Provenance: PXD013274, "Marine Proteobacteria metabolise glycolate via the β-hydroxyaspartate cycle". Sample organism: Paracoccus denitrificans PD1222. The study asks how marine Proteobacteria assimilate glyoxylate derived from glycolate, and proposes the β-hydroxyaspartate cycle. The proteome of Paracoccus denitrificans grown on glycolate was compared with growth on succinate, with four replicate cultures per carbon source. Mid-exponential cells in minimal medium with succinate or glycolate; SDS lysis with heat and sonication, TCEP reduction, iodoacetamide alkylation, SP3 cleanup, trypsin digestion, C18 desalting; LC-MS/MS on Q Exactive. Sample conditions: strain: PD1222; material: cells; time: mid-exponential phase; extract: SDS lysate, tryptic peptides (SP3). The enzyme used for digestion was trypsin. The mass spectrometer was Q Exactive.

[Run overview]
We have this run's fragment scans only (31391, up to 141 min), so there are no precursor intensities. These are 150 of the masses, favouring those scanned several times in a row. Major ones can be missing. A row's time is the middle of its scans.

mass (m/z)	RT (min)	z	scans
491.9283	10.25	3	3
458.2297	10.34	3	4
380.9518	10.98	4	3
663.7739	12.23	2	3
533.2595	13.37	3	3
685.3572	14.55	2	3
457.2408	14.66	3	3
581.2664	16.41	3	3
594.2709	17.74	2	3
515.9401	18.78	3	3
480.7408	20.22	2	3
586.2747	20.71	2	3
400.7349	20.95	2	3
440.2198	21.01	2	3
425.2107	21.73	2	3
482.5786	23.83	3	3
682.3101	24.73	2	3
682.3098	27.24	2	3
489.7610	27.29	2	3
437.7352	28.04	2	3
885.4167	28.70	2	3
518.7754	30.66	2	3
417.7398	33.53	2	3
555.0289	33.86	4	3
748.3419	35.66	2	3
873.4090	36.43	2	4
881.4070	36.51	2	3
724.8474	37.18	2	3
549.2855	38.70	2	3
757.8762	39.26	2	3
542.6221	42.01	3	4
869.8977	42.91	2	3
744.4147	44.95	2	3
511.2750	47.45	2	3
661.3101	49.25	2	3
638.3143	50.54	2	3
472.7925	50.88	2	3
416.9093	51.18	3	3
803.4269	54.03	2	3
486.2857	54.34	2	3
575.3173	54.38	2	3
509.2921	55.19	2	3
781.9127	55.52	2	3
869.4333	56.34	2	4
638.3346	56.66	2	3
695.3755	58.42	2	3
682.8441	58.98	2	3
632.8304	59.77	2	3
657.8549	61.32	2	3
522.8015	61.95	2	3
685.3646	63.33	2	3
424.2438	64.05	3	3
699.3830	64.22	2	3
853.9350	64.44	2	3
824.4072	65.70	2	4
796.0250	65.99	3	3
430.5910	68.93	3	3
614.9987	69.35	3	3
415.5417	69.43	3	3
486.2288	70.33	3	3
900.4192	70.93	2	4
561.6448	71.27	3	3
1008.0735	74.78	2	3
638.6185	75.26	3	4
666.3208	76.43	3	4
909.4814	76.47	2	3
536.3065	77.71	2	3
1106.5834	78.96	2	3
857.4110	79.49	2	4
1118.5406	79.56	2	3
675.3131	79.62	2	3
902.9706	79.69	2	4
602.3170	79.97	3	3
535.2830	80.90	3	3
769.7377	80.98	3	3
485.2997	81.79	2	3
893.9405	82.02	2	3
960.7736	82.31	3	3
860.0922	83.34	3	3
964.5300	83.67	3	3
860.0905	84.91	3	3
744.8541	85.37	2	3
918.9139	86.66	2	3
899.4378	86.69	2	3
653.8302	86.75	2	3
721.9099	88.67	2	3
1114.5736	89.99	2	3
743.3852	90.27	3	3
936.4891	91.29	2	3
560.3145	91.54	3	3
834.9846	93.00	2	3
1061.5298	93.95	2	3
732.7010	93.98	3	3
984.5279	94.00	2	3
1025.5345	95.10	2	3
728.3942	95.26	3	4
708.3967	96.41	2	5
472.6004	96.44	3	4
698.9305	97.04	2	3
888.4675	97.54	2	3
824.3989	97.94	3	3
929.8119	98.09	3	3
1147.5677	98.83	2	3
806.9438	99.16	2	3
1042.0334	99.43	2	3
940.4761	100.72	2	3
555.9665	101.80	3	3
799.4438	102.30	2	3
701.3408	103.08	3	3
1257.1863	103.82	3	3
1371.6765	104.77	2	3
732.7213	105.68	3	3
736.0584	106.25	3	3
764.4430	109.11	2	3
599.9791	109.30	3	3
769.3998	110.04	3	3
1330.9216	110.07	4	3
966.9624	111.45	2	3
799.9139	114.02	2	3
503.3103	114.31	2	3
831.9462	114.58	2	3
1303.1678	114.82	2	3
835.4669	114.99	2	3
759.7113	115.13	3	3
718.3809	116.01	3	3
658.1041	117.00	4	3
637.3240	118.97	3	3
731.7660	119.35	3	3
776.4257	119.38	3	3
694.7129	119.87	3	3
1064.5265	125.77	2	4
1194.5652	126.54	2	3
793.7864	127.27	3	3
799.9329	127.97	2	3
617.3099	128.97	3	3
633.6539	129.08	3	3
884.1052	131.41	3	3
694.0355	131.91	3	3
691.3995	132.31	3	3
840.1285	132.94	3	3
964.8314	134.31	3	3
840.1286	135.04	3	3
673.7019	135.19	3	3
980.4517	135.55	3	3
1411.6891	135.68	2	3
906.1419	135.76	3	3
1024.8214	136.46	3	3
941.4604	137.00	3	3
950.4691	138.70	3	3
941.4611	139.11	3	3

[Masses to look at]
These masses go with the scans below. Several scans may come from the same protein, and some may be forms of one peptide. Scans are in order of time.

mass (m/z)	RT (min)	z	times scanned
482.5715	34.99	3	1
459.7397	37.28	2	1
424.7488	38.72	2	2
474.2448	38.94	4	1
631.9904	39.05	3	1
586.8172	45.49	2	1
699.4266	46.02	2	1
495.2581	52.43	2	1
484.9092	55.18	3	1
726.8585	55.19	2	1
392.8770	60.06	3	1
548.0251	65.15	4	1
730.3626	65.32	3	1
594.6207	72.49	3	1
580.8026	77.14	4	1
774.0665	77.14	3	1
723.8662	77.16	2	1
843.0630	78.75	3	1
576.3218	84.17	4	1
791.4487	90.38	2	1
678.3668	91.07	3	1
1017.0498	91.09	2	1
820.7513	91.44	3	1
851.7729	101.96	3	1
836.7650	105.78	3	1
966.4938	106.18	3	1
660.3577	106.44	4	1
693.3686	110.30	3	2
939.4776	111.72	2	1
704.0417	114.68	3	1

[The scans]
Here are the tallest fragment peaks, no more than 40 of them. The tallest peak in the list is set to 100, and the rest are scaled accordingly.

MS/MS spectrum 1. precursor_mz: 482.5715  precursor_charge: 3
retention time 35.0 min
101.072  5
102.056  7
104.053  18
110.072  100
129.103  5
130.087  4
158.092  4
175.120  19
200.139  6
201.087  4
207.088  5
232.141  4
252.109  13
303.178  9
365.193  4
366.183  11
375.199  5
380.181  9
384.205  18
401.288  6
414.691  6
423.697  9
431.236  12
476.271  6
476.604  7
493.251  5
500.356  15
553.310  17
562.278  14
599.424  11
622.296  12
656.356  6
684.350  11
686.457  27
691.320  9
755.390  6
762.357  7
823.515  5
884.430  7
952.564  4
Call: RLPEGMAEMQAGR (confident)
What each peak is:
101.072  5 (immonium Q)
102.056  7 (immonium E)
104.053  18 (immonium M)
110.072  100 (?)
129.103  5 (?)
130.087  4 (?)
158.092  4 (y1-NH3)
175.120  19 (y1)
200.139  6 (?)
201.087  4 (?)
207.088  5 (?)
232.141  4 (y2)
252.109  13 (?)
303.178  9 (y3)
365.193  4 (?)
366.183  11 (?)
375.199  5 (?)
380.181  9 (?)
384.205  18 (?)
401.288  6 (?)
414.691  6 (?)
423.697  9 (?)
431.236  12 (y4)
476.271  6 (?)
476.604  7 (?)
493.251  5 (?)
500.356  15 (?)
553.310  17 (b5)
562.278  14 (y5)
599.424  11 (?)
622.296  12 (?)
656.356  6 (a6)
684.350  11 (b6)
686.457  27 (?)
691.320  9 (y6)
755.390  6 (b7)
762.357  7 (y7)
823.515  5 (?)
884.430  7 (b8)
952.564  4 (?)
Probably mixed in: HNLQEHSVVLIR/3 at m/z 482.27, with b2 252.109, b3 365.193, y3 401.288, b4 493.251, y4 500.356, y5 599.424, b5 622.296, y6 686.457, y7 823.515, y8 952.564

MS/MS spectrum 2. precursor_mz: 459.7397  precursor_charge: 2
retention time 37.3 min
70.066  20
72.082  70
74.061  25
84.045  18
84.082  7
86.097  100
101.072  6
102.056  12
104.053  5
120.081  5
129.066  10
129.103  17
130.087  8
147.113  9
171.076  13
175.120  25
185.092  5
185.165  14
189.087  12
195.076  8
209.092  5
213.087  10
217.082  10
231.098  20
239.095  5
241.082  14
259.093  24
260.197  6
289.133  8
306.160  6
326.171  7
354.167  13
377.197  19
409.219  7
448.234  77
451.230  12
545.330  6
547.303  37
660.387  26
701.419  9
Call: EELVAAMR (confident)
What each peak is:
70.066  20 (?)
72.082  70 (immonium V)
74.061  25 (?)
84.045  18 (immonium E-H2O)
84.082  7 (?)
86.097  100 (immonium L/I)
101.072  6 (?)
102.056  12 (a1)
104.053  5 (immonium M)
120.081  5 (?)
129.066  10 (?)
129.103  17 (?)
130.087  8 (?)
147.113  9 (?)
171.076  13 (?)
175.120  25 (y1)
185.092  5 (?)
185.165  14 (?)
189.087  12 (?)
195.076  8 (?)
209.092  5 (?)
213.087  10 (?)
217.082  10 (?)
231.098  20 (a2)
239.095  5 (?)
241.082  14 (b2-H2O)
259.093  24 (b2)
260.197  6 (?)
289.133  8 (y2-NH3)
306.160  6 (y2)
326.171  7 (?)
354.167  13 (b3-H2O)
377.197  19 (y3)
409.219  7 (?)
448.234  77 (y4)
451.230  12 (p-NH3^2)
545.330  6 (?)
547.303  37 (y5)
660.387  26 (y6)
701.419  9 (?)

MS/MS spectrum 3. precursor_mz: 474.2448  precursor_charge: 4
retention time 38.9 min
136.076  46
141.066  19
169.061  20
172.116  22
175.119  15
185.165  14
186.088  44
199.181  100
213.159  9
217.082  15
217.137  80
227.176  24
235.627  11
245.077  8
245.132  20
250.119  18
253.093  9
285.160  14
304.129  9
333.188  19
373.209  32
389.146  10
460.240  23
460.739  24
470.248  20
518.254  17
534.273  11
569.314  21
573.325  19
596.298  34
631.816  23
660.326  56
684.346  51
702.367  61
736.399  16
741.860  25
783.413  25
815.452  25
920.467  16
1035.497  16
Call: LIANYGAGVDHVDVHSAR (confident)
What each peak is:
136.076  46 (immonium Y)
141.066  19 (?)
169.061  20 (?)
172.116  22 (?)
175.119  15 (y1)
185.165  14 (?)
186.088  44 (int. AN)
199.181  100 (a2)
213.159  9 (?)
217.082  15 (?)
217.137  80 (?)
227.176  24 (b2)
235.627  11 (y4^2)
245.077  8 (?)
245.132  20 (?)
250.119  18 (?)
253.093  9 (int. DH)
285.160  14 (y5^2)
304.129  9 (?)
333.188  19 (y3)
373.209  32 (?)
389.146  10 (?)
460.240  23 (?)
460.739  24 (y8^2)
470.248  20 (y4)
518.254  17 (y9^2)
534.273  11 (?)
569.314  21 (y5)
573.325  19 (?)
596.298  34 (y11^2)
631.816  23 (y12^2)
660.326  56 (y13^2)
684.346  51 (y6)
702.367  61 (?)
736.399  16 (?)
741.860  25 (y14^2)
783.413  25 (y7)
815.452  25 (?)
920.467  16 (y8)
1035.497  16 (y9)

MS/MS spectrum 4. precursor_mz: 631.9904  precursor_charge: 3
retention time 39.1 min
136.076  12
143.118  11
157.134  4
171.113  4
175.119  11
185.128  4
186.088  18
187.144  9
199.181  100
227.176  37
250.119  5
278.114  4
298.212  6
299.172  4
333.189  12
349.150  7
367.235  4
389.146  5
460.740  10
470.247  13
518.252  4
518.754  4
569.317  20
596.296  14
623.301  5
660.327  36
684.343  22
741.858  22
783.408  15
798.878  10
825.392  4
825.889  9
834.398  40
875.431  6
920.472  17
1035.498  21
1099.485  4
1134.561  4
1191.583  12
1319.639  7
Same neutral mass as scan 3, at another charge and at about the same time. Recurring here: scan 3's y7, y8, y8^2, y9, y9^2, y11^2, y13^2 and y14^2.
Call: LIANYGAGVDHVDVHSAR (confident)
What each peak is:
136.076  12 (immonium Y)
143.118  11 (?)
157.134  4 (int. IA-CO)
171.113  4 (?)
175.119  11 (y1)
185.128  4 (int. IA)
186.088  18 (int. AN)
187.144  9 (?)
199.181  100 (a2)
227.176  37 (b2)
250.119  5 (int. NY-CO)
278.114  4 (int. NY)
298.212  6 (b3)
299.172  4 (int. IAN)
333.189  12 (y3)
349.150  7 (int. ANY)
367.235  4 (?)
389.146  5 (?)
460.740  10 (y8^2)
470.247  13 (y4)
518.252  4 (y9^2)
518.754  4 (y9^2 iso1)
569.317  20 (y5)
596.296  14 (y11^2)
623.301  5 (y12-NH3^2)
660.327  36 (y13^2)
684.343  22 (y6)
741.858  22 (y14^2)
783.408  15 (y7)
798.878  10 (y15^2)
825.392  4 (y16-H2O^2)
825.889  9 (y16-NH3^2)
834.398  40 (y16^2)
875.431  6 (?)
920.472  17 (y8)
1035.498  21 (y9)
1099.485  4 (?)
1134.561  4 (y10)
1191.583  12 (y11)
1319.639  7 (y13)

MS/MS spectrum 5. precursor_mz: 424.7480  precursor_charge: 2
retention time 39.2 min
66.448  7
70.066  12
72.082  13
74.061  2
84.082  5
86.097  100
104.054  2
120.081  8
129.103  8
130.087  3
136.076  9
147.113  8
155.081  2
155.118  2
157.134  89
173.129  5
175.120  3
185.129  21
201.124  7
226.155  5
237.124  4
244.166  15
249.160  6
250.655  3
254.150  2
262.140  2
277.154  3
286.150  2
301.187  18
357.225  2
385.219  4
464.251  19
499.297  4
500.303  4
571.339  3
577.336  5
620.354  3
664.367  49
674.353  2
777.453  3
Call: ALSIYGPK (confident)
What each peak is:
66.448  7 (?)
70.066  12 (immonium P)
72.082  13 (?)
74.061  2 (?)
84.082  5 (immonium K-NH3)
86.097  100 (immonium L/I)
104.054  2 (?)
120.081  8 (?)
129.103  8 (y1-H2O)
130.087  3 (y1-NH3)
136.076  9 (immonium Y)
147.113  8 (y1)
155.081  2 (int. GP)
155.118  2 (?)
157.134  89 (a2)
173.129  5 (int. LS-CO)
175.120  3 (?)
185.129  21 (b2)
201.124  7 (int. LS)
226.155  5 (y2-H2O)
237.124  4 (?)
244.166  15 (y2)
249.160  6 (int. IY-CO)
250.655  3 (?)
254.150  2 (b3-H2O)
262.140  2 (?)
277.154  3 (int. IY)
286.150  2 (?)
301.187  18 (y3)
357.225  2 (?)
385.219  4 (?)
464.251  19 (y4)
499.297  4 (?)
500.303  4 (?)
571.339  3 (?)
577.336  5 (y5)
620.354  3 (?)
664.367  49 (y6)
674.353  2 (?)
777.453  3 (y7)

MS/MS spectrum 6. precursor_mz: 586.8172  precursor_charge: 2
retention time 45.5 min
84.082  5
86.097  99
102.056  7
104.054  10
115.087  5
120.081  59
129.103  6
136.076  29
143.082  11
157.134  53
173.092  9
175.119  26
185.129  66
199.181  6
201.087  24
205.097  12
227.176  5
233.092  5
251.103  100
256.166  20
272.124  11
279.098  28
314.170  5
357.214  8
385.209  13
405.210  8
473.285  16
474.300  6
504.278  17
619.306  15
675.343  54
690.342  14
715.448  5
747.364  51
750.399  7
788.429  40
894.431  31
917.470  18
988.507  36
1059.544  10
Call: LAAEISDNLAR (confident)
What each peak is:
84.082  5 (?)
86.097  99 (immonium L/I)
102.056  7 (immonium E)
104.054  10 (?)
115.087  5 (int. AA-CO)
120.081  59 (?)
129.103  6 (?)
136.076  29 (?)
143.082  11 (int. AA)
157.134  53 (a2)
173.092  9 (int. AE-CO)
175.119  26 (y1)
185.129  66 (b2)
199.181  6 (?)
201.087  24 (int. AE)
205.097  12 (?)
227.176  5 (?)
233.092  5 (?)
251.103  100 (?)
256.166  20 (b3)
272.124  11 (int. AAE)
279.098  28 (?)
314.170  5 (int. AEI)
357.214  8 (a4)
385.209  13 (b4)
405.210  8 (?)
473.285  16 (y4)
474.300  6 (?)
504.278  17 (?)
619.306  15 (?)
675.343  54 (y6)
690.342  14 (?)
715.448  5 (?)
747.364  51 (?)
750.399  7 (?)
788.429  40 (y7)
894.431  31 (?)
917.470  18 (y8)
988.507  36 (y9)
1059.544  10 (y10)
Probably mixed in: DYFGADVTER/2 at m/z 586.77, with b2 279.098, y3 405.210, y4 504.278, y5 619.306, y6 690.342, y7 747.364, y8 894.431

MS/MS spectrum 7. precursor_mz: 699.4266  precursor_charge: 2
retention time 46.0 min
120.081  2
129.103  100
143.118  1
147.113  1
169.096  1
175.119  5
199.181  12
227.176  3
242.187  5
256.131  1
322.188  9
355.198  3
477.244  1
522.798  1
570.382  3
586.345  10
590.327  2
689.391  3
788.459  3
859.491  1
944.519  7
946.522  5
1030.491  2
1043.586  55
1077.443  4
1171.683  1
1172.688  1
Call: LLKPSAVVINTSR (confident)
What each peak is:
120.081  2 (?)
129.103  100 (?)
143.118  1 (?)
147.113  1 (?)
169.096  1 (?)
175.119  5 (y1)
199.181  12 (a2)
227.176  3 (b2)
242.187  5 (int. LK)
256.131  1 (int. PSA)
322.188  9 (?)
355.198  3 (int. PSAV)
477.244  1 (y4)
522.798  1 (?)
570.382  3 (?)
586.345  10 (y11^2)
590.327  2 (y5)
689.391  3 (y6)
788.459  3 (y7)
859.491  1 (y8)
944.519  7 (?)
946.522  5 (y9)
1030.491  2 (?)
1043.586  55 (y10)
1077.443  4 (?)
1171.683  1 (y11)
1172.688  1 (y11 iso1)

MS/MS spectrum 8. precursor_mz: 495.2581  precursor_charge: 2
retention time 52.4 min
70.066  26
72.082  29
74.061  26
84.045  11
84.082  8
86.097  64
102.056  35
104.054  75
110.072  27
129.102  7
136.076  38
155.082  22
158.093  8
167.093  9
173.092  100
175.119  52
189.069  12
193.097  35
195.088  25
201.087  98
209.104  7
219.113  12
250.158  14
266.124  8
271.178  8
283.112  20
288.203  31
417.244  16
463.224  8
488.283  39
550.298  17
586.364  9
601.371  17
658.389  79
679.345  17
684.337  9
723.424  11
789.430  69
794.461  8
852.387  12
Call: AEMGLAELR (confident)
What each peak is:
70.066  26 (?)
72.082  29 (?)
74.061  26 (?)
84.045  11 (immonium E-H2O)
84.082  8 (?)
86.097  64 (immonium L/I)
102.056  35 (immonium E)
104.054  75 (immonium M)
110.072  27 (?)
129.102  7 (?)
136.076  38 (?)
155.082  22 (?)
158.093  8 (y1-NH3)
167.093  9 (?)
173.092  100 (a2)
175.119  52 (y1)
189.069  12 (int. MG)
193.097  35 (?)
195.088  25 (?)
201.087  98 (b2)
209.104  7 (?)
219.113  12 (?)
250.158  14 (?)
266.124  8 (?)
271.178  8 (y2-NH3)
283.112  20 (?)
288.203  31 (y2)
417.244  16 (y3)
463.224  8 (?)
488.283  39 (y4)
550.298  17 (?)
586.364  9 (?)
601.371  17 (y5)
658.389  79 (y6)
679.345  17 (?)
684.337  9 (?)
723.424  11 (?)
789.430  69 (y7)
794.461  8 (?)
852.387  12 (?)

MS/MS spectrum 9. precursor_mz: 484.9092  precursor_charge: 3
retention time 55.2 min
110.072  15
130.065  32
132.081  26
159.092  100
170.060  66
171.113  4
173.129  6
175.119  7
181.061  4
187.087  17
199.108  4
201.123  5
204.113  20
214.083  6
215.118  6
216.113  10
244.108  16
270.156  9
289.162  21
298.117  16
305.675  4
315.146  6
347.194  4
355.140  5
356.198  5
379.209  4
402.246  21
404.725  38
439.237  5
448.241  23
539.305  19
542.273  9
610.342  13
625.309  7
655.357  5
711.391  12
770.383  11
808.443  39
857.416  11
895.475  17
Call: WQGWSPTAHLGGR (confident)
What each peak is:
110.072  15 (immonium H)
130.065  32 (?)
132.081  26 (?)
159.092  100 (immonium W)
170.060  66 (?)
171.113  4 (int. LG)
173.129  6 (?)
175.119  7 (y1)
181.061  4 (?)
187.087  17 (?)
199.108  4 (int. PT)
201.123  5 (?)
204.113  20 (?)
214.083  6 (?)
215.118  6 (?)
216.113  10 (int. GW-CO)
244.108  16 (int. GW)
270.156  9 (y5^2)
289.162  21 (y3)
298.117  16 (b2-NH3)
305.675  4 (y6^2)
315.146  6 (b2)
347.194  4 (y7-H2O^2)
355.140  5 (b3-NH3)
356.198  5 (y7^2)
379.209  4 (?)
402.246  21 (y4)
404.725  38 (y8^2)
439.237  5 (y9-H2O^2)
448.241  23 (y9^2)
539.305  19 (y5)
542.273  9 (?)
610.342  13 (y6)
625.309  7 (y12-NH3^2)
655.357  5 (?)
711.391  12 (y7)
770.383  11 (?)
808.443  39 (y8)
857.416  11 (?)
895.475  17 (y9)
Probably mixed in: LSDIYGFR/2 at m/z 485.75, with b2 201.123, y3 379.209, y4 542.273, y5 655.357, y6 770.383, y7 857.416

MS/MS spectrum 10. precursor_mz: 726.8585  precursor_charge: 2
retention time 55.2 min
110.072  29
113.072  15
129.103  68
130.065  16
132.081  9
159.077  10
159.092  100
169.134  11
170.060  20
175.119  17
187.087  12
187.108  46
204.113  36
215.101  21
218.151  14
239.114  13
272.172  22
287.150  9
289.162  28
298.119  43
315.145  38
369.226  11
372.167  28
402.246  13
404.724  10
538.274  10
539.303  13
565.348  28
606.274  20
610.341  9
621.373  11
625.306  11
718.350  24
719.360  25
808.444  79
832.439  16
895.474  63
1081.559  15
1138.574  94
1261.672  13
Same neutral mass as scan 9, in a different charge state and at about the same time. Recurring here: scan 9's y1, y3, y4, y5, y6, y8, y8^2 and y9.
Call: WQGWSPTAHLGGR (confident)
What each peak is:
110.072  29 (immonium H)
113.072  15 (?)
129.103  68 (?)
130.065  16 (?)
132.081  9 (?)
159.077  10 (?)
159.092  100 (immonium W)
169.134  11 (?)
170.060  20 (?)
175.119  17 (y1)
187.087  12 (?)
187.108  46 (?)
204.113  36 (?)
215.101  21 (?)
218.151  14 (?)
239.114  13 (?)
272.172  22 (?)
287.150  9 (a2)
289.162  28 (y3)
298.119  43 (b2-NH3)
315.145  38 (b2)
369.226  11 (?)
372.167  28 (b3)
402.246  13 (y4)
404.724  10 (y8^2)
538.274  10 (?)
539.303  13 (y5)
565.348  28 (?)
606.274  20 (?)
610.341  9 (y6)
621.373  11 (?)
625.306  11 (y12-NH3^2)
718.350  24 (p-NH3^2)
719.360  25 (?)
808.444  79 (y8)
832.439  16 (?)
895.474  63 (y9)
1081.559  15 (y10)
1138.574  94 (y11)
1261.672  13 (?)

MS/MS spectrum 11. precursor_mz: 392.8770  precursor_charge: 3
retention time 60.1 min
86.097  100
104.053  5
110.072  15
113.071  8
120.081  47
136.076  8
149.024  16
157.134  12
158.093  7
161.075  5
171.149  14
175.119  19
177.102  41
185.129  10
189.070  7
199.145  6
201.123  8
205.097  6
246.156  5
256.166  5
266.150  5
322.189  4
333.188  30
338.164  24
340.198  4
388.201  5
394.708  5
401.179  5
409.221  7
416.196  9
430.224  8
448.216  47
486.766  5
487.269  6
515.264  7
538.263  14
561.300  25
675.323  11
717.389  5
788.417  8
Call: GFIALHEFSR (confident)
What each peak is:
86.097  100 (immonium L/I)
104.053  5 (?)
110.072  15 (immonium H)
113.071  8 (?)
120.081  47 (immonium F)
136.076  8 (?)
149.024  16 (?)
157.134  12 (int. IA-CO)
158.093  7 (y1-NH3)
161.075  5 (?)
171.149  14 (?)
175.119  19 (y1)
177.102  41 (a2)
185.129  10 (int. IA)
189.070  7 (?)
199.145  6 (?)
201.123  8 (?)
205.097  6 (b2)
246.156  5 (?)
256.166  5 (?)
266.150  5 (?)
322.189  4 (int. ALH)
333.188  30 (?)
338.164  24 (y5^2)
340.198  4 (?)
388.201  5 (?)
394.708  5 (y6^2)
401.179  5 (?)
409.221  7 (y3)
416.196  9 (?)
430.224  8 (y7^2)
448.216  47 (?)
486.766  5 (y8^2)
487.269  6 (?)
515.264  7 (?)
538.263  14 (y4)
561.300  25 (?)
675.323  11 (y5)
717.389  5 (?)
788.417  8 (?)
Probably mixed in: VVGMAGVLDSAR/3 at m/z 392.21, with b2 199.145, y2 246.156, b3 256.166, y3 333.188, y4 448.216, b6 515.264, y5 561.300, y7 717.389

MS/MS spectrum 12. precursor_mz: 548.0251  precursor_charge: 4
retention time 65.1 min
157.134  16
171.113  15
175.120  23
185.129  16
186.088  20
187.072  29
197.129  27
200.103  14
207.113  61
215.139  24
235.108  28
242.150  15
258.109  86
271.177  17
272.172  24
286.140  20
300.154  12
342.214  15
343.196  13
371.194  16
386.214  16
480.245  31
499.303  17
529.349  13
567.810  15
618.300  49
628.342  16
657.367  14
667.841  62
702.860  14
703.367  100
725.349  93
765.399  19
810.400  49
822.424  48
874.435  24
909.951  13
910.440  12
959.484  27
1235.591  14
Call: AGEIAGAGLDVFEHGHEINPR (confident)
What each peak is:
157.134  16 (int. IA-CO)
171.113  15 (int. GL)
175.120  23 (y1)
185.129  16 (int. IA)
186.088  20 (int. GAG)
187.072  29 (int. GE)
197.129  27 (?)
200.103  14 (int. AGA)
207.113  61 (?)
215.139  24 (?)
235.108  28 (?)
242.150  15 (int. IAG)
258.109  86 (b3)
271.177  17 (?)
272.172  24 (y2)
286.140  20 (int. GLD)
300.154  12 (int. GEI)
342.214  15 (?)
343.196  13 (a4)
371.194  16 (b4)
386.214  16 (y3)
480.245  31 (y8^2)
499.303  17 (y4)
529.349  13 (?)
567.810  15 (?)
618.300  49 (y10^2)
628.342  16 (y5)
657.367  14 (?)
667.841  62 (y11^2)
702.860  14 (?)
703.367  100 (?)
725.349  93 (y12^2)
765.399  19 (y6)
810.400  49 (y14^2)
822.424  48 (y7)
874.435  24 (y16^2)
909.951  13 (y17^2)
910.440  12 (?)
959.484  27 (y8)
1235.591  14 (y10)

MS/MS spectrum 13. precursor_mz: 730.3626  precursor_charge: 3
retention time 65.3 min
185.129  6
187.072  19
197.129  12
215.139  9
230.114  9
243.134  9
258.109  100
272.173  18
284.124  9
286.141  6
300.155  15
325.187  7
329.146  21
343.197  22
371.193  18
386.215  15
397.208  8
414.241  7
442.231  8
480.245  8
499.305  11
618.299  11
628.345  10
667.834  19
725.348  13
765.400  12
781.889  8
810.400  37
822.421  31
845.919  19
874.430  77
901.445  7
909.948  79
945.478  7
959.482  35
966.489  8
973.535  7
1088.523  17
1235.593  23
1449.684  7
Same neutral mass as scan 12, at another charge and at about the same time. The peaks in common include that scan's y8^2, y10, y10^2, y11^2, y12^2, y14^2, y16^2 and y17^2.
Call: AGEIAGAGLDVFEHGHEINPR (confident)
What each peak is:
185.129  6 (int. IA)
187.072  19 (int. GE)
197.129  12 (?)
215.139  9 (int. EI-CO)
230.114  9 (a3)
243.134  9 (int. EI)
258.109  100 (b3)
272.173  18 (y2)
284.124  9 (?)
286.141  6 (int. GLD)
300.155  15 (int. GEI)
325.187  7 (int. INP)
329.146  21 (?)
343.197  22 (a4)
371.193  18 (b4)
386.215  15 (y3)
397.208  8 (?)
414.241  7 (?)
442.231  8 (b5)
480.245  8 (y8^2)
499.305  11 (?)
618.299  11 (y10^2)
628.345  10 (y5)
667.834  19 (y11^2)
725.348  13 (y12^2)
765.400  12 (y6)
781.889  8 (y13^2)
810.400  37 (y14^2)
822.421  31 (y7)
845.919  19 (y15^2)
874.430  77 (y16^2)
901.445  7 (?)
909.948  79 (y17^2)
945.478  7 (?)
959.482  35 (y8)
966.489  8 (y18^2)
973.535  7 (?)
1088.523  17 (y9)
1235.593  23 (y10)
1449.684  7 (y12)

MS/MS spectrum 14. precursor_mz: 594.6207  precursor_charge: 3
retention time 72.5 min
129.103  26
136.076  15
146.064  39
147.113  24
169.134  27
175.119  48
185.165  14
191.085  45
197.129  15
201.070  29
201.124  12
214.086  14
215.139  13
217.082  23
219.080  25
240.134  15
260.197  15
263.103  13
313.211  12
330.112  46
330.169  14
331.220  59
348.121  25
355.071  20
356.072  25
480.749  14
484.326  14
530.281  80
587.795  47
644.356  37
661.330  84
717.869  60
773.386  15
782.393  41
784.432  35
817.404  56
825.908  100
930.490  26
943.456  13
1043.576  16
Call: MSELFDVSLNAEDRR (confident)
What each peak is:
129.103  26 (?)
136.076  15 (?)
146.064  39 (?)
147.113  24 (?)
169.134  27 (?)
175.119  48 (y1)
185.165  14 (?)
191.085  45 (a2)
197.129  15 (?)
201.070  29 (b2-H2O)
201.124  12 (int. SL)
214.086  14 (?)
215.139  13 (?)
217.082  23 (int. SE)
219.080  25 (b2)
240.134  15 (?)
260.197  15 (?)
263.103  13 (int. FD)
313.211  12 (y2-H2O)
330.112  46 (b3-H2O)
330.169  14 (int. SEL)
331.220  59 (y2)
348.121  25 (b3)
355.071  20 (?)
356.072  25 (?)
480.749  14 (y8^2)
484.326  14 (?)
530.281  80 (y9^2)
587.795  47 (y10^2)
644.356  37 (?)
661.330  84 (y11^2)
717.869  60 (y12^2)
773.386  15 (y13-H2O^2)
782.393  41 (y13^2)
784.432  35 (?)
817.404  56 (?)
825.908  100 (y14^2)
930.490  26 (?)
943.456  13 (y8-NH3)
1043.576  16 (?)

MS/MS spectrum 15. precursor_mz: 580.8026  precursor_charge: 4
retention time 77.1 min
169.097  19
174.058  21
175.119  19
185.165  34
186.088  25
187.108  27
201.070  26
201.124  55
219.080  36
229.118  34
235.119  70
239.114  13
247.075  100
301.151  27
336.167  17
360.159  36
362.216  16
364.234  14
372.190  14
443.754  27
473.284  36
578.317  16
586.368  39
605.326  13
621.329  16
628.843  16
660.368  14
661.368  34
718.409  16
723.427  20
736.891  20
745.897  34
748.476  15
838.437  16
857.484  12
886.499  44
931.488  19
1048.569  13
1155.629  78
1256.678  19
Call: MDIVSVNAPHTPSTFHLLNAR (confident)
What each peak is:
169.097  19 (int. AP)
174.058  21 (?)
175.119  19 (y1)
185.165  34 (?)
186.088  25 (int. NA)
187.108  27 (int. VS)
201.070  26 (?)
201.124  55 (int. DI-CO)
219.080  36 (a2)
229.118  34 (int. DI)
235.119  70 (int. PH)
239.114  13 (int. HT)
247.075  100 (b2)
301.151  27 (int. SVN)
336.167  17 (int. PHT)
360.159  36 (b3)
362.216  16 (y6^2)
364.234  14 (?)
372.190  14 (int. SVNA)
443.754  27 (?)
473.284  36 (y4)
578.317  16 (y10^2)
586.368  39 (y5)
605.326  13 (?)
621.329  16 (y17^3)
628.843  16 (y11^2)
660.368  14 (?)
661.368  34 (?)
718.409  16 (?)
723.427  20 (y6)
736.891  20 (y13-H2O^2)
745.897  34 (y13^2)
748.476  15 (?)
838.437  16 (y15^2)
857.484  12 (?)
886.499  44 (?)
931.488  19 (y17^2)
1048.569  13 (?)
1155.629  78 (y10)
1256.678  19 (y11)
Probably mixed in: LHLPAEPVPAITETVR/3 at m/z 581.67, with b3 364.234, y5 605.326, b6 661.368, y6 718.409, b8 857.484, y8 886.499

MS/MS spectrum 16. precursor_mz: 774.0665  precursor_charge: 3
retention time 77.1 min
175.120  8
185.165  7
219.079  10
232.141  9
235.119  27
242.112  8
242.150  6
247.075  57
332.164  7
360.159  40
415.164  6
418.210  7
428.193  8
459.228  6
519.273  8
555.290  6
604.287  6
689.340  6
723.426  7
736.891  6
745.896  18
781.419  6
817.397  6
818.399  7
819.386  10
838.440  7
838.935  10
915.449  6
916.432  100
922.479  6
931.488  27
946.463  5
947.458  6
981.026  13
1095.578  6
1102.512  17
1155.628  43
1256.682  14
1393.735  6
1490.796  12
Same neutral mass as scan 15, in a different charge state and at about the same time. Shared peaks include scan 15's b3, y1, y6, y10, y11, y13^2, y15^2 and y17^2.
Call: MDIVSVNAPHTPSTFHLLNAR (confident)
What each peak is:
175.120  8 (y1)
185.165  7 (?)
219.079  10 (a2)
232.141  9 (?)
235.119  27 (int. PH)
242.112  8 (?)
242.150  6 (?)
247.075  57 (b2)
332.164  7 (a3)
360.159  40 (b3)
415.164  6 (?)
418.210  7 (?)
428.193  8 (?)
459.228  6 (b4)
519.273  8 (?)
555.290  6 (?)
604.287  6 (?)
689.340  6 (?)
723.426  7 (y6)
736.891  6 (y13-H2O^2)
745.896  18 (y13^2)
781.419  6 (y14^2)
817.397  6 (?)
818.399  7 (?)
819.386  10 (?)
838.440  7 (y15^2)
838.935  10 (y15^2 iso1)
915.449  6 (b17-H2O^2)
916.432  100 (?)
922.479  6 (y17-H2O^2)
931.488  27 (y17^2)
946.463  5 (?)
947.458  6 (?)
981.026  13 (y18^2)
1095.578  6 (?)
1102.512  17 (?)
1155.628  43 (y10)
1256.682  14 (y11)
1393.735  6 (y12)
1490.796  12 (y13)

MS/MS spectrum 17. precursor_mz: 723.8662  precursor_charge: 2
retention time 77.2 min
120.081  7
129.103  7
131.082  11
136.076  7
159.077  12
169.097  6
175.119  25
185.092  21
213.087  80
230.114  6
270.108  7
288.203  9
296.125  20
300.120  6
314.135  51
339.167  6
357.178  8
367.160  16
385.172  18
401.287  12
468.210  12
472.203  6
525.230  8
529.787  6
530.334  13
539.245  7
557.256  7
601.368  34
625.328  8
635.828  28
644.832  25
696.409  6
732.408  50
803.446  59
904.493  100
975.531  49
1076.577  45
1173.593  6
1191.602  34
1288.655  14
Call: ASPDTATAMAELIR (confident)
What each peak is:
120.081  7 (?)
129.103  7 (?)
131.082  11 (a2)
136.076  7 (?)
159.077  12 (b2)
169.097  6 (?)
175.119  25 (y1)
185.092  21 (int. SP)
213.087  80 (int. PD)
230.114  6 (?)
270.108  7 (?)
288.203  9 (y2)
296.125  20 (int. PDT-H2O)
300.120  6 (int. SPD)
314.135  51 (int. PDT)
339.167  6 (?)
357.178  8 (?)
367.160  16 (?)
385.172  18 (int. PDTA)
401.287  12 (y3)
468.210  12 (?)
472.203  6 (b5)
525.230  8 (b6-H2O)
529.787  6 (y10-H2O^2)
530.334  13 (y4)
539.245  7 (?)
557.256  7 (int. PDTATA)
601.368  34 (y5)
625.328  8 (?)
635.828  28 (y12-H2O^2)
644.832  25 (y12^2)
696.409  6 (?)
732.408  50 (y6)
803.446  59 (y7)
904.493  100 (y8)
975.531  49 (y9)
1076.577  45 (y10)
1173.593  6 (y11-H2O)
1191.602  34 (y11)
1288.655  14 (y12)

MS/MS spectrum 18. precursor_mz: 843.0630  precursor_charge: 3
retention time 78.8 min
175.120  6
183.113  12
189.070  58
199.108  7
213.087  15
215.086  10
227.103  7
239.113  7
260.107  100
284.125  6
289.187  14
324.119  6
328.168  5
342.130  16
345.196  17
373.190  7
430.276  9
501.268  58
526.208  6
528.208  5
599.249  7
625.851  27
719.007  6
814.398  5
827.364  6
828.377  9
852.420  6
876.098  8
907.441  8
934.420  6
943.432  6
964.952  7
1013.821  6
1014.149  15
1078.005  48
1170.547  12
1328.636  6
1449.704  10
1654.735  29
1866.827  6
Call: GMAIPEDWALDAEGRPTTDPDAAK (probable)
What each peak is:
175.120  6 (?)
183.113  12 (?)
189.070  58 (b2)
199.108  7 (int. PT)
213.087  15 (int. DP)
215.086  10 (?)
227.103  7 (int. PE)
239.113  7 (?)
260.107  100 (b3)
284.125  6 (int. PDA)
289.187  14 (y3)
324.119  6 (int. PED-H2O)
328.168  5 (?)
342.130  16 (int. PED)
345.196  17 (a4)
373.190  7 (b4)
430.276  9 (?)
501.268  58 (y5)
526.208  6 (?)
528.208  5 (int. PEDW)
599.249  7 (int. PEDWA)
625.851  27 (?)
719.007  6 (?)
814.398  5 (y16^2)
827.364  6 (?)
828.377  9 (?)
852.420  6 (?)
876.098  8 (?)
907.441  8 (y17^2)
934.420  6 (?)
943.432  6 (?)
964.952  7 (y18^2)
1013.821  6 (?)
1014.149  15 (?)
1078.005  48 (y20^2)
1170.547  12 (?)
1328.636  6 (y13)
1449.704  10 (?)
1654.735  29 (?)
1866.827  6 (?)

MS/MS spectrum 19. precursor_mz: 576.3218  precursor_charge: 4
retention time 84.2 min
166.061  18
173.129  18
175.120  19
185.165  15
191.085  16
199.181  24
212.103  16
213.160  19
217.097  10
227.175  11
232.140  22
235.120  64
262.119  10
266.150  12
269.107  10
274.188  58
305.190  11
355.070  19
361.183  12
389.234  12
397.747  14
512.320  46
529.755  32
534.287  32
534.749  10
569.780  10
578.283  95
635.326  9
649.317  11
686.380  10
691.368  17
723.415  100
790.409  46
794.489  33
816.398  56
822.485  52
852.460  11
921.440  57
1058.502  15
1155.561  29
Call: LRELPNVVLLPHMGSATIEGR (confident)
What each peak is:
166.061  18 (?)
173.129  18 (?)
175.120  19 (y1)
185.165  15 (int. VL-CO)
191.085  16 (?)
199.181  24 (int. LL-CO)
212.103  16 (int. PN)
213.160  19 (int. VL)
217.097  10 (?)
227.175  11 (int. LL)
232.140  22 (y2)
235.120  64 (int. PH)
262.119  10 (?)
266.150  12 (?)
269.107  10 (int. HM)
274.188  58 (?)
305.190  11 (b5^2)
355.070  19 (?)
361.183  12 (y3)
389.234  12 (?)
397.747  14 (?)
512.320  46 (b4)
529.755  32 (y10^2)
534.287  32 (?)
534.749  10 (?)
569.780  10 (?)
578.283  95 (y11^2)
635.326  9 (?)
649.317  11 (?)
686.380  10 (?)
691.368  17 (y13^2)
723.415  100 (b6)
790.409  46 (y8)
794.489  33 (a7)
816.398  56 (?)
822.485  52 (b7)
852.460  11 (?)
921.440  57 (y9)
1058.502  15 (y10)
1155.561  29 (y11)

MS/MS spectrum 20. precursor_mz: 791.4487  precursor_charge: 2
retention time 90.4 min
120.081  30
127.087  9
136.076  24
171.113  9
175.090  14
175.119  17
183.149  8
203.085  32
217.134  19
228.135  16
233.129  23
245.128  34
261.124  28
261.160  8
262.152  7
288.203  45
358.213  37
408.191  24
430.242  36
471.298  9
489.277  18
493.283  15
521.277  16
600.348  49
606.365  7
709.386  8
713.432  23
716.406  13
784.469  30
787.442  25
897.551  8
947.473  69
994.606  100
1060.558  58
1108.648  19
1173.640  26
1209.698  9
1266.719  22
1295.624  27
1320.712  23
Call: AMIGTNPIAIGLPTGR (probable)
What each peak is:
120.081  30 (?)
127.087  9 (?)
136.076  24 (?)
171.113  9 (?)
175.090  14 (a2)
175.119  17 (y1)
183.149  8 (?)
203.085  32 (b2)
217.134  19 (?)
228.135  16 (?)
233.129  23 (?)
245.128  34 (?)
261.124  28 (?)
261.160  8 (?)
262.152  7 (?)
288.203  45 (?)
358.213  37 (?)
408.191  24 (?)
430.242  36 (y4)
471.298  9 (?)
489.277  18 (?)
493.283  15 (?)
521.277  16 (?)
600.348  49 (y6)
606.365  7 (?)
709.386  8 (?)
713.432  23 (y7)
716.406  13 (?)
784.469  30 (y8)
787.442  25 (?)
897.551  8 (y9)
947.473  69 (?)
994.606  100 (y10)
1060.558  58 (?)
1108.648  19 (y11)
1173.640  26 (?)
1209.698  9 (y12)
1266.719  22 (y13)
1295.624  27 (?)
1320.712  23 (?)

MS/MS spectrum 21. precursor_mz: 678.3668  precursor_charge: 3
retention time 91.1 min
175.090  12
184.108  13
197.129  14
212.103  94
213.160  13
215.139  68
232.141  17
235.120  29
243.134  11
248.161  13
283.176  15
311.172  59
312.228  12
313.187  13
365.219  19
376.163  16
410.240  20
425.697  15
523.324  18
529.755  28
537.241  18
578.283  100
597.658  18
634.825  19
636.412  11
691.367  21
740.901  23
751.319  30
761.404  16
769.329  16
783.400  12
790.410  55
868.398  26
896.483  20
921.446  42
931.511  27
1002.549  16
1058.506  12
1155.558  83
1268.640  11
Against scan 19, the neutral mass is about 269.18 Da lighter. Shared peaks include that scan's y2, y8, y9, y10, y10^2, y11, y11^2 and y13^2. Shifted by that mass: scan 19's b4 to 243.134 (b2 here).
Call: ELPNVVLLPHMGSATIEGR (confident)
What each peak is:
175.090  12 (?)
184.108  13 (int. PN-CO)
197.129  14 (?)
212.103  94 (int. PN)
213.160  13 (int. VL)
215.139  68 (a2)
232.141  17 (y2)
235.120  29 (int. PH)
243.134  11 (b2)
248.161  13 (?)
283.176  15 (?)
311.172  59 (int. PNV)
312.228  12 (int. VVL)
313.187  13 (int. NVV)
365.219  19 (?)
376.163  16 (?)
410.240  20 (int. PNVV)
425.697  15 (?)
523.324  18 (int. PNVVL)
529.755  28 (y10^2)
537.241  18 (?)
578.283  100 (y11^2)
597.658  18 (y17^3)
634.825  19 (y12^2)
636.412  11 (int. PNVVLL)
691.367  21 (y13^2)
740.901  23 (y14^2)
751.319  30 (?)
761.404  16 (?)
769.329  16 (?)
783.400  12 (?)
790.410  55 (y8)
868.398  26 (?)
896.483  20 (?)
921.446  42 (y9)
931.511  27 (?)
1002.549  16 (?)
1058.506  12 (y10)
1155.558  83 (y11)
1268.640  11 (y12)
Probably mixed in: HDGNLMTVYAGLEDVAVTK/3 at m/z 678.34, with y2 248.161, b5 537.241, y7 761.404, b7 769.329, b8 868.398, y9 931.511, y10 1002.549

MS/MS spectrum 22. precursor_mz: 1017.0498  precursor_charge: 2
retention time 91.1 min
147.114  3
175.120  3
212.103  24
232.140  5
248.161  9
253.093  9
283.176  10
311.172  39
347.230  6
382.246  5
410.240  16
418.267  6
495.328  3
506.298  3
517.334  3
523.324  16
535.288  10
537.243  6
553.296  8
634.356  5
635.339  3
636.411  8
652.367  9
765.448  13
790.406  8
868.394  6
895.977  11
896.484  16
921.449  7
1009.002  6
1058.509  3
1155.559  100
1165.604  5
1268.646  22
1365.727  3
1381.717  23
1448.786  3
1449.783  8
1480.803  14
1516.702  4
Same neutral mass as scan 21, at another charge and at about the same time. Shared peaks include that scan's y2, y8, y9, y10, y11 and y12.
Call: ELPNVVLLPHMGSATIEGR (confident)
What each peak is:
147.114  3 (?)
175.120  3 (y1)
212.103  24 (int. PN)
232.140  5 (y2)
248.161  9 (?)
253.093  9 (?)
283.176  10 (?)
311.172  39 (int. PNV)
347.230  6 (?)
382.246  5 (?)
410.240  16 (int. PNVV)
418.267  6 (?)
495.328  3 (?)
506.298  3 (?)
517.334  3 (?)
523.324  16 (int. PNVVL)
535.288  10 (b5-H2O)
537.243  6 (?)
553.296  8 (b5)
634.356  5 (b6-H2O)
635.339  3 (b6-NH3)
636.411  8 (int. PNVVLL)
652.367  9 (b6)
765.448  13 (b7)
790.406  8 (y8)
868.394  6 (?)
895.977  11 (y17^2)
896.484  16 (y17^2 iso1)
921.449  7 (y9)
1009.002  6 (?)
1058.509  3 (y10)
1155.559  100 (y11)
1165.604  5 (?)
1268.646  22 (y12)
1365.727  3 (?)
1381.717  23 (y13)
1448.786  3 (?)
1449.783  8 (?)
1480.803  14 (y14)
1516.702  4 (?)

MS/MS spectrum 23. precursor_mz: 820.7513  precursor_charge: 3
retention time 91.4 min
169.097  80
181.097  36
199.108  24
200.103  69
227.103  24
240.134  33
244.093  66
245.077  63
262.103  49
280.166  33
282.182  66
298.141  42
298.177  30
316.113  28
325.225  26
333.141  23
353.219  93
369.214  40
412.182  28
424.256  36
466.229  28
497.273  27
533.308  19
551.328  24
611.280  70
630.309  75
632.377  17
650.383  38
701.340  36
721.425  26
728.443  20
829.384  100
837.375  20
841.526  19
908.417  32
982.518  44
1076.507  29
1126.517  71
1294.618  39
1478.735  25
Call: FAPGAGEAQPEAPAIAPALAPTVAQD (probable)
What each peak is:
169.097  80 (?)
181.097  36 (?)
199.108  24 (?)
200.103  69 (?)
227.103  24 (?)
240.134  33 (int. APA)
244.093  66 (y2-H2O)
245.077  63 (y2-NH3)
262.103  49 (y2)
280.166  33 (int. PTV-H2O)
282.182  66 (int. PAI)
298.141  42 (int. PEA)
298.177  30 (int. PTV)
316.113  28 (y3-NH3)
325.225  26 (?)
333.141  23 (y3)
353.219  93 (int. APAI)
369.214  40 (int. APTV)
412.182  28 (int. PGAGE)
424.256  36 (?)
466.229  28 (int. PEAPA)
497.273  27 (int. PTVAQ)
533.308  19 (?)
551.328  24 (?)
611.280  70 (?)
630.309  75 (y6)
632.377  17 (?)
650.383  38 (?)
701.340  36 (y7)
721.425  26 (?)
728.443  20 (?)
829.384  100 (b9)
837.375  20 (?)
841.526  19 (?)
908.417  32 (b10-H2O)
982.518  44 (y10)
1076.507  29 (?)
1126.517  71 (b12)
1294.618  39 (b14)
1478.735  25 (b16)

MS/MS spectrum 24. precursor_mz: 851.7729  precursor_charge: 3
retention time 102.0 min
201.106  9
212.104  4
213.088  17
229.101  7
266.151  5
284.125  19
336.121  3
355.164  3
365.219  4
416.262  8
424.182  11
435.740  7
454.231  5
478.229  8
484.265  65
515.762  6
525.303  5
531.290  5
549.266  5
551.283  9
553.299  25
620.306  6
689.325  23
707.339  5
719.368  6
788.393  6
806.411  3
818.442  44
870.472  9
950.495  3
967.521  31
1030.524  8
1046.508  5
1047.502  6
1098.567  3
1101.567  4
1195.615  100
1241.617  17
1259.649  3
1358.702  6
Call: VPDLGAPPAPDAASVPMPPLEDIQR (probable)
What each peak is:
201.106  9 (int. PM-CO)
212.104  4 (?)
213.088  17 (int. PD)
229.101  7 (int. PM)
266.151  5 (y4^2)
284.125  19 (int. APD)
336.121  3 (?)
355.164  3 (int. APDA)
365.219  4 (?)
416.262  8 (y3)
424.182  11 (?)
435.740  7 (y7^2)
454.231  5 (int. PDLGA)
478.229  8 (int. PPAPD)
484.265  65 (y8^2)
515.762  6 (?)
525.303  5 (a6)
531.290  5 (y4)
549.266  5 (int. PPAPDA)
551.283  9 (int. PDLGAP)
553.299  25 (b6)
620.306  6 (?)
689.325  23 (?)
707.339  5 (?)
719.368  6 (?)
788.393  6 (?)
806.411  3 (?)
818.442  44 (b9)
870.472  9 (y7)
950.495  3 (y8-NH3)
967.521  31 (y8)
1030.524  8 (b11)
1046.508  5 (?)
1047.502  6 (?)
1098.567  3 (y9)
1101.567  4 (b12)
1195.615  100 (y10)
1241.617  17 (b14-H2O)
1259.649  3 (b14)
1358.702  6 (b15)

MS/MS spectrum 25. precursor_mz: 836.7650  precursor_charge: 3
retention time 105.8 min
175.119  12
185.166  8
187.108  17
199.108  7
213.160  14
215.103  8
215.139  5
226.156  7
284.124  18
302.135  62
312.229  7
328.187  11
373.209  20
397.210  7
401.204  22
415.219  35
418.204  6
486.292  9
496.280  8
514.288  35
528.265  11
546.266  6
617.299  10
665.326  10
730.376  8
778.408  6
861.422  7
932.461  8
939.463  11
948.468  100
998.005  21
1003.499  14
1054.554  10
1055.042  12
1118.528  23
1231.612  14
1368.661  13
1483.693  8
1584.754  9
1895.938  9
Call: VSDVLVPTITDHIDAAMLAQAGDR (confident)
What each peak is:
175.119  12 (y1)
185.166  8 (int. VL-CO)
187.108  17 (b2)
199.108  7 (int. PT)
213.160  14 (int. VL)
215.103  8 (int. DV)
215.139  5 (int. TI)
226.156  7 (?)
284.124  18 (b3-H2O)
302.135  62 (b3)
312.229  7 (int. VLV)
328.187  11 (int. DVL)
373.209  20 (a4)
397.210  7 (?)
401.204  22 (b4)
415.219  35 (int. SDVL)
418.204  6 (y4)
486.292  9 (a5)
496.280  8 (b5-H2O)
514.288  35 (b5)
528.265  11 (int. PTITD)
546.266  6 (y5)
617.299  10 (y6)
665.326  10 (int. PTITDH)
730.376  8 (y7)
778.408  6 (?)
861.422  7 (y8)
932.461  8 (y9)
939.463  11 (y18-H2O^2)
948.468  100 (y18^2)
998.005  21 (y19^2)
1003.499  14 (y10)
1054.554  10 (y20^2)
1055.042  12 (?)
1118.528  23 (y11)
1231.612  14 (y12)
1368.661  13 (y13)
1483.693  8 (y14)
1584.754  9 (y15)
1895.938  9 (y18)

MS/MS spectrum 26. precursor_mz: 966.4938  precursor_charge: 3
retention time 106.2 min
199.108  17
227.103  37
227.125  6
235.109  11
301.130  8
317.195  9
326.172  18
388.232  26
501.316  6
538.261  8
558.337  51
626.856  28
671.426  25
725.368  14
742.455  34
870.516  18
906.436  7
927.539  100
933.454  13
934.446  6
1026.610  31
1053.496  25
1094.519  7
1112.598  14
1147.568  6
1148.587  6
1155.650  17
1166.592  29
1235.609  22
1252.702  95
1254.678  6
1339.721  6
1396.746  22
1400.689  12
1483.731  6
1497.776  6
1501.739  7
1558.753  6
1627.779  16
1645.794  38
Call: ALSEHPGVDFISFTGSPEVGQAIGIAAAR (confident)
What each peak is:
199.108  17 (int. PE-CO)
227.103  37 (int. PE)
227.125  6 (?)
235.109  11 (int. SF)
301.130  8 (?)
317.195  9 (y3)
326.172  18 (int. PEV)
388.232  26 (y4)
501.316  6 (y5)
538.261  8 (b5)
558.337  51 (y6)
626.856  28 (y13^2)
671.426  25 (y7)
725.368  14 (?)
742.455  34 (y8)
870.516  18 (y9)
906.436  7 (b9)
927.539  100 (y10)
933.454  13 (?)
934.446  6 (?)
1026.610  31 (y11)
1053.496  25 (b10)
1094.519  7 (?)
1112.598  14 (?)
1147.568  6 (?)
1148.587  6 (b11-H2O)
1155.650  17 (y12)
1166.592  29 (b11)
1235.609  22 (b12-H2O)
1252.702  95 (y13)
1254.678  6 (?)
1339.721  6 (y14)
1396.746  22 (y15)
1400.689  12 (b13)
1483.731  6 (b14-H2O)
1497.776  6 (?)
1501.739  7 (b14)
1558.753  6 (b15)
1627.779  16 (b16-H2O)
1645.794  38 (b16)

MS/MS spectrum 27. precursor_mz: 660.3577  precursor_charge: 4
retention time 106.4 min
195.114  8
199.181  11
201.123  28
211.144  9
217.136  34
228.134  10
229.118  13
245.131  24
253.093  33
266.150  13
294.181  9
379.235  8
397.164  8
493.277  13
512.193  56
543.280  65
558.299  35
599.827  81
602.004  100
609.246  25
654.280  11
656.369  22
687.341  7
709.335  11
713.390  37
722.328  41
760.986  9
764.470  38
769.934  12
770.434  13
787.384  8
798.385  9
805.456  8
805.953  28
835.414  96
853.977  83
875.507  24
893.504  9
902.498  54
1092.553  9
Call: MQHDPILPPALNLIGGAWRPAASGR (confident)
What each peak is:
195.114  8 (int. PP)
199.181  11 (?)
201.123  28 (?)
211.144  9 (int. PI)
217.136  34 (?)
228.134  10 (int. LN)
229.118  13 (?)
245.131  24 (?)
253.093  33 (int. HD)
266.150  13 (int. PPA)
294.181  9 (?)
379.235  8 (int. LPPA)
397.164  8 (b3)
493.277  13 (int. PPALN)
512.193  56 (b4)
543.280  65 (y11^2)
558.299  35 (y6)
599.827  81 (y12^2)
602.004  100 (y18^3)
609.246  25 (b5)
654.280  11 (?)
656.369  22 (y13^2)
687.341  7 (?)
709.335  11 (?)
713.390  37 (y14^2)
722.328  41 (b6)
760.986  9 (?)
764.470  38 (?)
769.934  12 (y15^2)
770.434  13 (y15^2 iso1)
787.384  8 (?)
798.385  9 (?)
805.456  8 (y16^2)
805.953  28 (?)
835.414  96 (b7)
853.977  83 (y17^2)
875.507  24 (?)
893.504  9 (y18-H2O^2)
902.498  54 (y18^2)
1092.553  9 (?)

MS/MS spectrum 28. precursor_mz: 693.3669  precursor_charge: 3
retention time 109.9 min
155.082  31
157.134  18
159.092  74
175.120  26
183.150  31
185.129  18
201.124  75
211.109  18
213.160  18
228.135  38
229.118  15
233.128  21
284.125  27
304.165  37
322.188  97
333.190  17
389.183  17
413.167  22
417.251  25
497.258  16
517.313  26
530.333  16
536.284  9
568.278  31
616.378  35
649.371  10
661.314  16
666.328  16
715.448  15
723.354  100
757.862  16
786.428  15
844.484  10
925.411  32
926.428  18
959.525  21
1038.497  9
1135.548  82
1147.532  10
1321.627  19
Call: VQGFVLIWPISDPEGQHR (probable)
What each peak is:
155.082  31 (?)
157.134  18 (?)
159.092  74 (immonium W)
175.120  26 (y1)
183.150  31 (?)
185.129  18 (?)
201.124  75 (int. IS)
211.109  18 (b2-NH3)
213.160  18 (int. VL)
228.135  38 (b2)
229.118  15 (?)
233.128  21 (?)
284.125  27 (int. PEG)
304.165  37 (int. GFV)
322.188  97 (?)
333.190  17 (?)
389.183  17 (?)
413.167  22 (?)
417.251  25 (int. GFVL)
497.258  16 (y4)
517.313  26 (?)
530.333  16 (?)
536.284  9 (?)
568.278  31 (y10^2)
616.378  35 (?)
649.371  10 (?)
661.314  16 (y11^2)
666.328  16 (?)
715.448  15 (?)
723.354  100 (y6)
757.862  16 (?)
786.428  15 (?)
844.484  10 (?)
925.411  32 (y8)
926.428  18 (?)
959.525  21 (?)
1038.497  9 (y9)
1135.548  82 (y10)
1147.532  10 (?)
1321.627  19 (y11)

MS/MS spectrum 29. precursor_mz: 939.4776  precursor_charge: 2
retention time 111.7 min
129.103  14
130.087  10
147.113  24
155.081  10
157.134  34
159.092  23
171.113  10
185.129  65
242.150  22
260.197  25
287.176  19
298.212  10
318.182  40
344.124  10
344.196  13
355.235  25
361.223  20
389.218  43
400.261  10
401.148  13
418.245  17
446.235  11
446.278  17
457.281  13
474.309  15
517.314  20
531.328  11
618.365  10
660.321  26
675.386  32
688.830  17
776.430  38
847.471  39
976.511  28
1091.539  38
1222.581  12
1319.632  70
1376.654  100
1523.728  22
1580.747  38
Call: LAIGFGPMDEATGTAWLK (confident)
What each peak is:
129.103  14 (y1-H2O)
130.087  10 (y1-NH3)
147.113  24 (y1)
155.081  10 (int. GP)
157.134  34 (a2)
159.092  23 (immonium W)
171.113  10 (int. IG)
185.129  65 (b2)
242.150  22 (int. AIG)
260.197  25 (y2)
287.176  19 (?)
298.212  10 (b3)
318.182  40 (int. IGF)
344.124  10 (?)
344.196  13 (?)
355.235  25 (b4)
361.223  20 (?)
389.218  43 (int. AIGF)
400.261  10 (?)
401.148  13 (int. GPMD)
418.245  17 (?)
446.235  11 (?)
446.278  17 (y3)
457.281  13 (?)
474.309  15 (?)
517.314  20 (y4)
531.328  11 (?)
618.365  10 (y5)
660.321  26 (y12^2)
675.386  32 (y6)
688.830  17 (y13^2)
776.430  38 (y7)
847.471  39 (y8)
976.511  28 (y9)
1091.539  38 (y10)
1222.581  12 (y11)
1319.632  70 (y12)
1376.654  100 (y13)
1523.728  22 (y14)
1580.747  38 (y15)

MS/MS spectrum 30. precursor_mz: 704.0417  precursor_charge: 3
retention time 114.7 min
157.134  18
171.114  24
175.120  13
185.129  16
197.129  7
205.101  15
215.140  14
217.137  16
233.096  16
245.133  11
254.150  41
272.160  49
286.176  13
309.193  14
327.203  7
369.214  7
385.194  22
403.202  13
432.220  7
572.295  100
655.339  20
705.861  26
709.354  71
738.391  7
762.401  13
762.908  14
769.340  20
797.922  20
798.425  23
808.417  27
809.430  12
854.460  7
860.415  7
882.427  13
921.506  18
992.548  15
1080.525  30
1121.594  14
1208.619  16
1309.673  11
Call: GLTMIALTTSEALVHPWGGR (confident)
What each peak is:
157.134  18 (int. IA-CO)
171.114  24 (b2)
175.120  13 (y1)
185.129  16 (int. IA)
197.129  7 (int. LT-H2O)
205.101  15 (int. TM-CO)
215.140  14 (int. LT)
217.137  16 (int. MI-CO)
233.096  16 (int. TM)
245.133  11 (int. MI)
254.150  41 (b3-H2O)
272.160  49 (b3)
286.176  13 (int. ALT)
309.193  14 (?)
327.203  7 (?)
369.214  7 (?)
385.194  22 (b4-H2O)
403.202  13 (b4)
432.220  7 (?)
572.295  100 (y5)
655.339  20 (y12^2)
705.861  26 (y13^2)
709.354  71 (y6)
738.391  7 (?)
762.401  13 (y14^2)
762.908  14 (y14^2 iso1)
769.340  20 (?)
797.922  20 (y15^2)
798.425  23 (y15^2 iso1)
808.417  27 (y7)
809.430  12 (b16-H2O^2)
854.460  7 (y16^2)
860.415  7 (?)
882.427  13 (?)
921.506  18 (y8)
992.548  15 (y9)
1080.525  30 (?)
1121.594  14 (y10)
1208.619  16 (y11)
1309.673  11 (y12)

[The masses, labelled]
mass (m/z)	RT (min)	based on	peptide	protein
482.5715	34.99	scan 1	RLPEGMAEMQAGR	Glyoxylate reductase (A1B3E0)
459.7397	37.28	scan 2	EELVAAMR	Glyoxylate reductase (A1B3E0)
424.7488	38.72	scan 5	ALSIYGPK	Peptidoglycan-binding domain 1 protein (A1AZF5)
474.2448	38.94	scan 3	LIANYGAGVDHVDVHSAR	Glyoxylate reductase (A1B3E0)
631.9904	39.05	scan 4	LIANYGAGVDHVDVHSAR	Glyoxylate reductase (A1B3E0)
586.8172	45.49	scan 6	LAAEISDNLAR	Peptidoglycan-binding domain 1 protein (A1AZF5)
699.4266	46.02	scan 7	LLKPSAVVINTSR	Glyoxylate reductase (A1B3E0)
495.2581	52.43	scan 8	AEMGLAELR	Peptidoglycan-binding domain 1 protein (A1AZF5)
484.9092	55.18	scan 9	WQGWSPTAHLGGR	Glyoxylate reductase (A1B3E0)
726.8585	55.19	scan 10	WQGWSPTAHLGGR	Glyoxylate reductase (A1B3E0)
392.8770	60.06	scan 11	GFIALHEFSR	Aldehyde dehydrogenase (A1B1G5)
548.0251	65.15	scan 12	AGEIAGAGLDVFEHGHEINPR	Glyoxylate reductase (A1B3E0)
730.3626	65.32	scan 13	AGEIAGAGLDVFEHGHEINPR	Glyoxylate reductase (A1B3E0)
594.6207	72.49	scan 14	MSELFDVSLNAEDRR	Glyoxylate reductase (A1B3E0)
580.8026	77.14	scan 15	MDIVSVNAPHTPSTFHLLNAR	Glyoxylate reductase (A1B3E0)
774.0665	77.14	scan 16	MDIVSVNAPHTPSTFHLLNAR	Glyoxylate reductase (A1B3E0)
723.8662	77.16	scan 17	ASPDTATAMAELIR	Peptidoglycan-binding domain 1 protein (A1AZF5)
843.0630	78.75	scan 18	GMAIPEDWALDAEGRPTTDPDAAK	(R)-2-hydroxyacid dehydrogenase (A1AYL1)
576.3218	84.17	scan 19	LRELPNVVLLPHMGSATIEGR	Glyoxylate reductase (A1B3E0)
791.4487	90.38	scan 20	AMIGTNPIAIGLPTGR	(R)-2-hydroxyacid dehydrogenase (A1AYL1)
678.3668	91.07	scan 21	ELPNVVLLPHMGSATIEGR	Glyoxylate reductase (A1B3E0)
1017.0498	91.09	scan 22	ELPNVVLLPHMGSATIEGR	Glyoxylate reductase (A1B3E0)
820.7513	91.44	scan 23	FAPGAGEAQPEAPAIAPALAPTVAQD	Peptidoglycan-binding domain 1 protein (A1AZF5)
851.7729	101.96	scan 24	VPDLGAPPAPDAASVPMPPLEDIQR	Peptidoglycan-binding domain 1 protein (A1AZF5)
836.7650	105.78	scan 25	VSDVLVPTITDHIDAAMLAQAGDR	Glyoxylate reductase (A1B3E0)
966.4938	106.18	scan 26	ALSEHPGVDFISFTGSPEVGQAIGIAAAR	Aldehyde dehydrogenase (A1B1G5)
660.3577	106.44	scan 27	MQHDPILPPALNLIGGAWRPAASGR	Aldehyde dehydrogenase (A1B1G5)
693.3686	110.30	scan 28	VQGFVLIWPISDPEGQHR	Peptidoglycan-binding domain 1 protein (A1AZF5)
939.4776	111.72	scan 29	LAIGFGPMDEATGTAWLK	Peptidoglycan-binding domain 1 protein (A1AZF5)
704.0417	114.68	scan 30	GLTMIALTTSEALVHPWGGR	(R)-2-hydroxyacid dehydrogenase (A1AYL1)

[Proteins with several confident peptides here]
- Scans 1, 2, 3, 4, 7, 9, 10, 12, 13, 14, 15, 16, 19, 21, 22 and 25: 11 peptides of Glyoxylate reductase (Pden_1941, A1B3E0). These scans cover residues 30-44, 48-79, 82-99, 130-155, 215-235, 239-251 and 266-307 of its 336 residues.
- Scans 5, 6, 8, 17, 23, 24, 28 and 29: 8 peptides of Peptidoglycan-binding domain 1 protein (Pden_0537, A1AZF5). These scans cover residues 131-148, 177-201, 234-247, 254-262, 285-292 and 358-412 of its 412 residues.
- Scans 11, 26 and 27: 3 peptides of Aldehyde dehydrogenase (Pden_1254, A1B1G5). These scans cover residues 1-25, 218-246 and 463-472 of its 481 residues.
- Scans 18, 20 and 30: 3 peptides of (R)-2-hydroxyacid dehydrogenase (Pden_0241, A1AYL1). These scans cover residues 144-163, 165-180 and 208-231 of its 345 residues.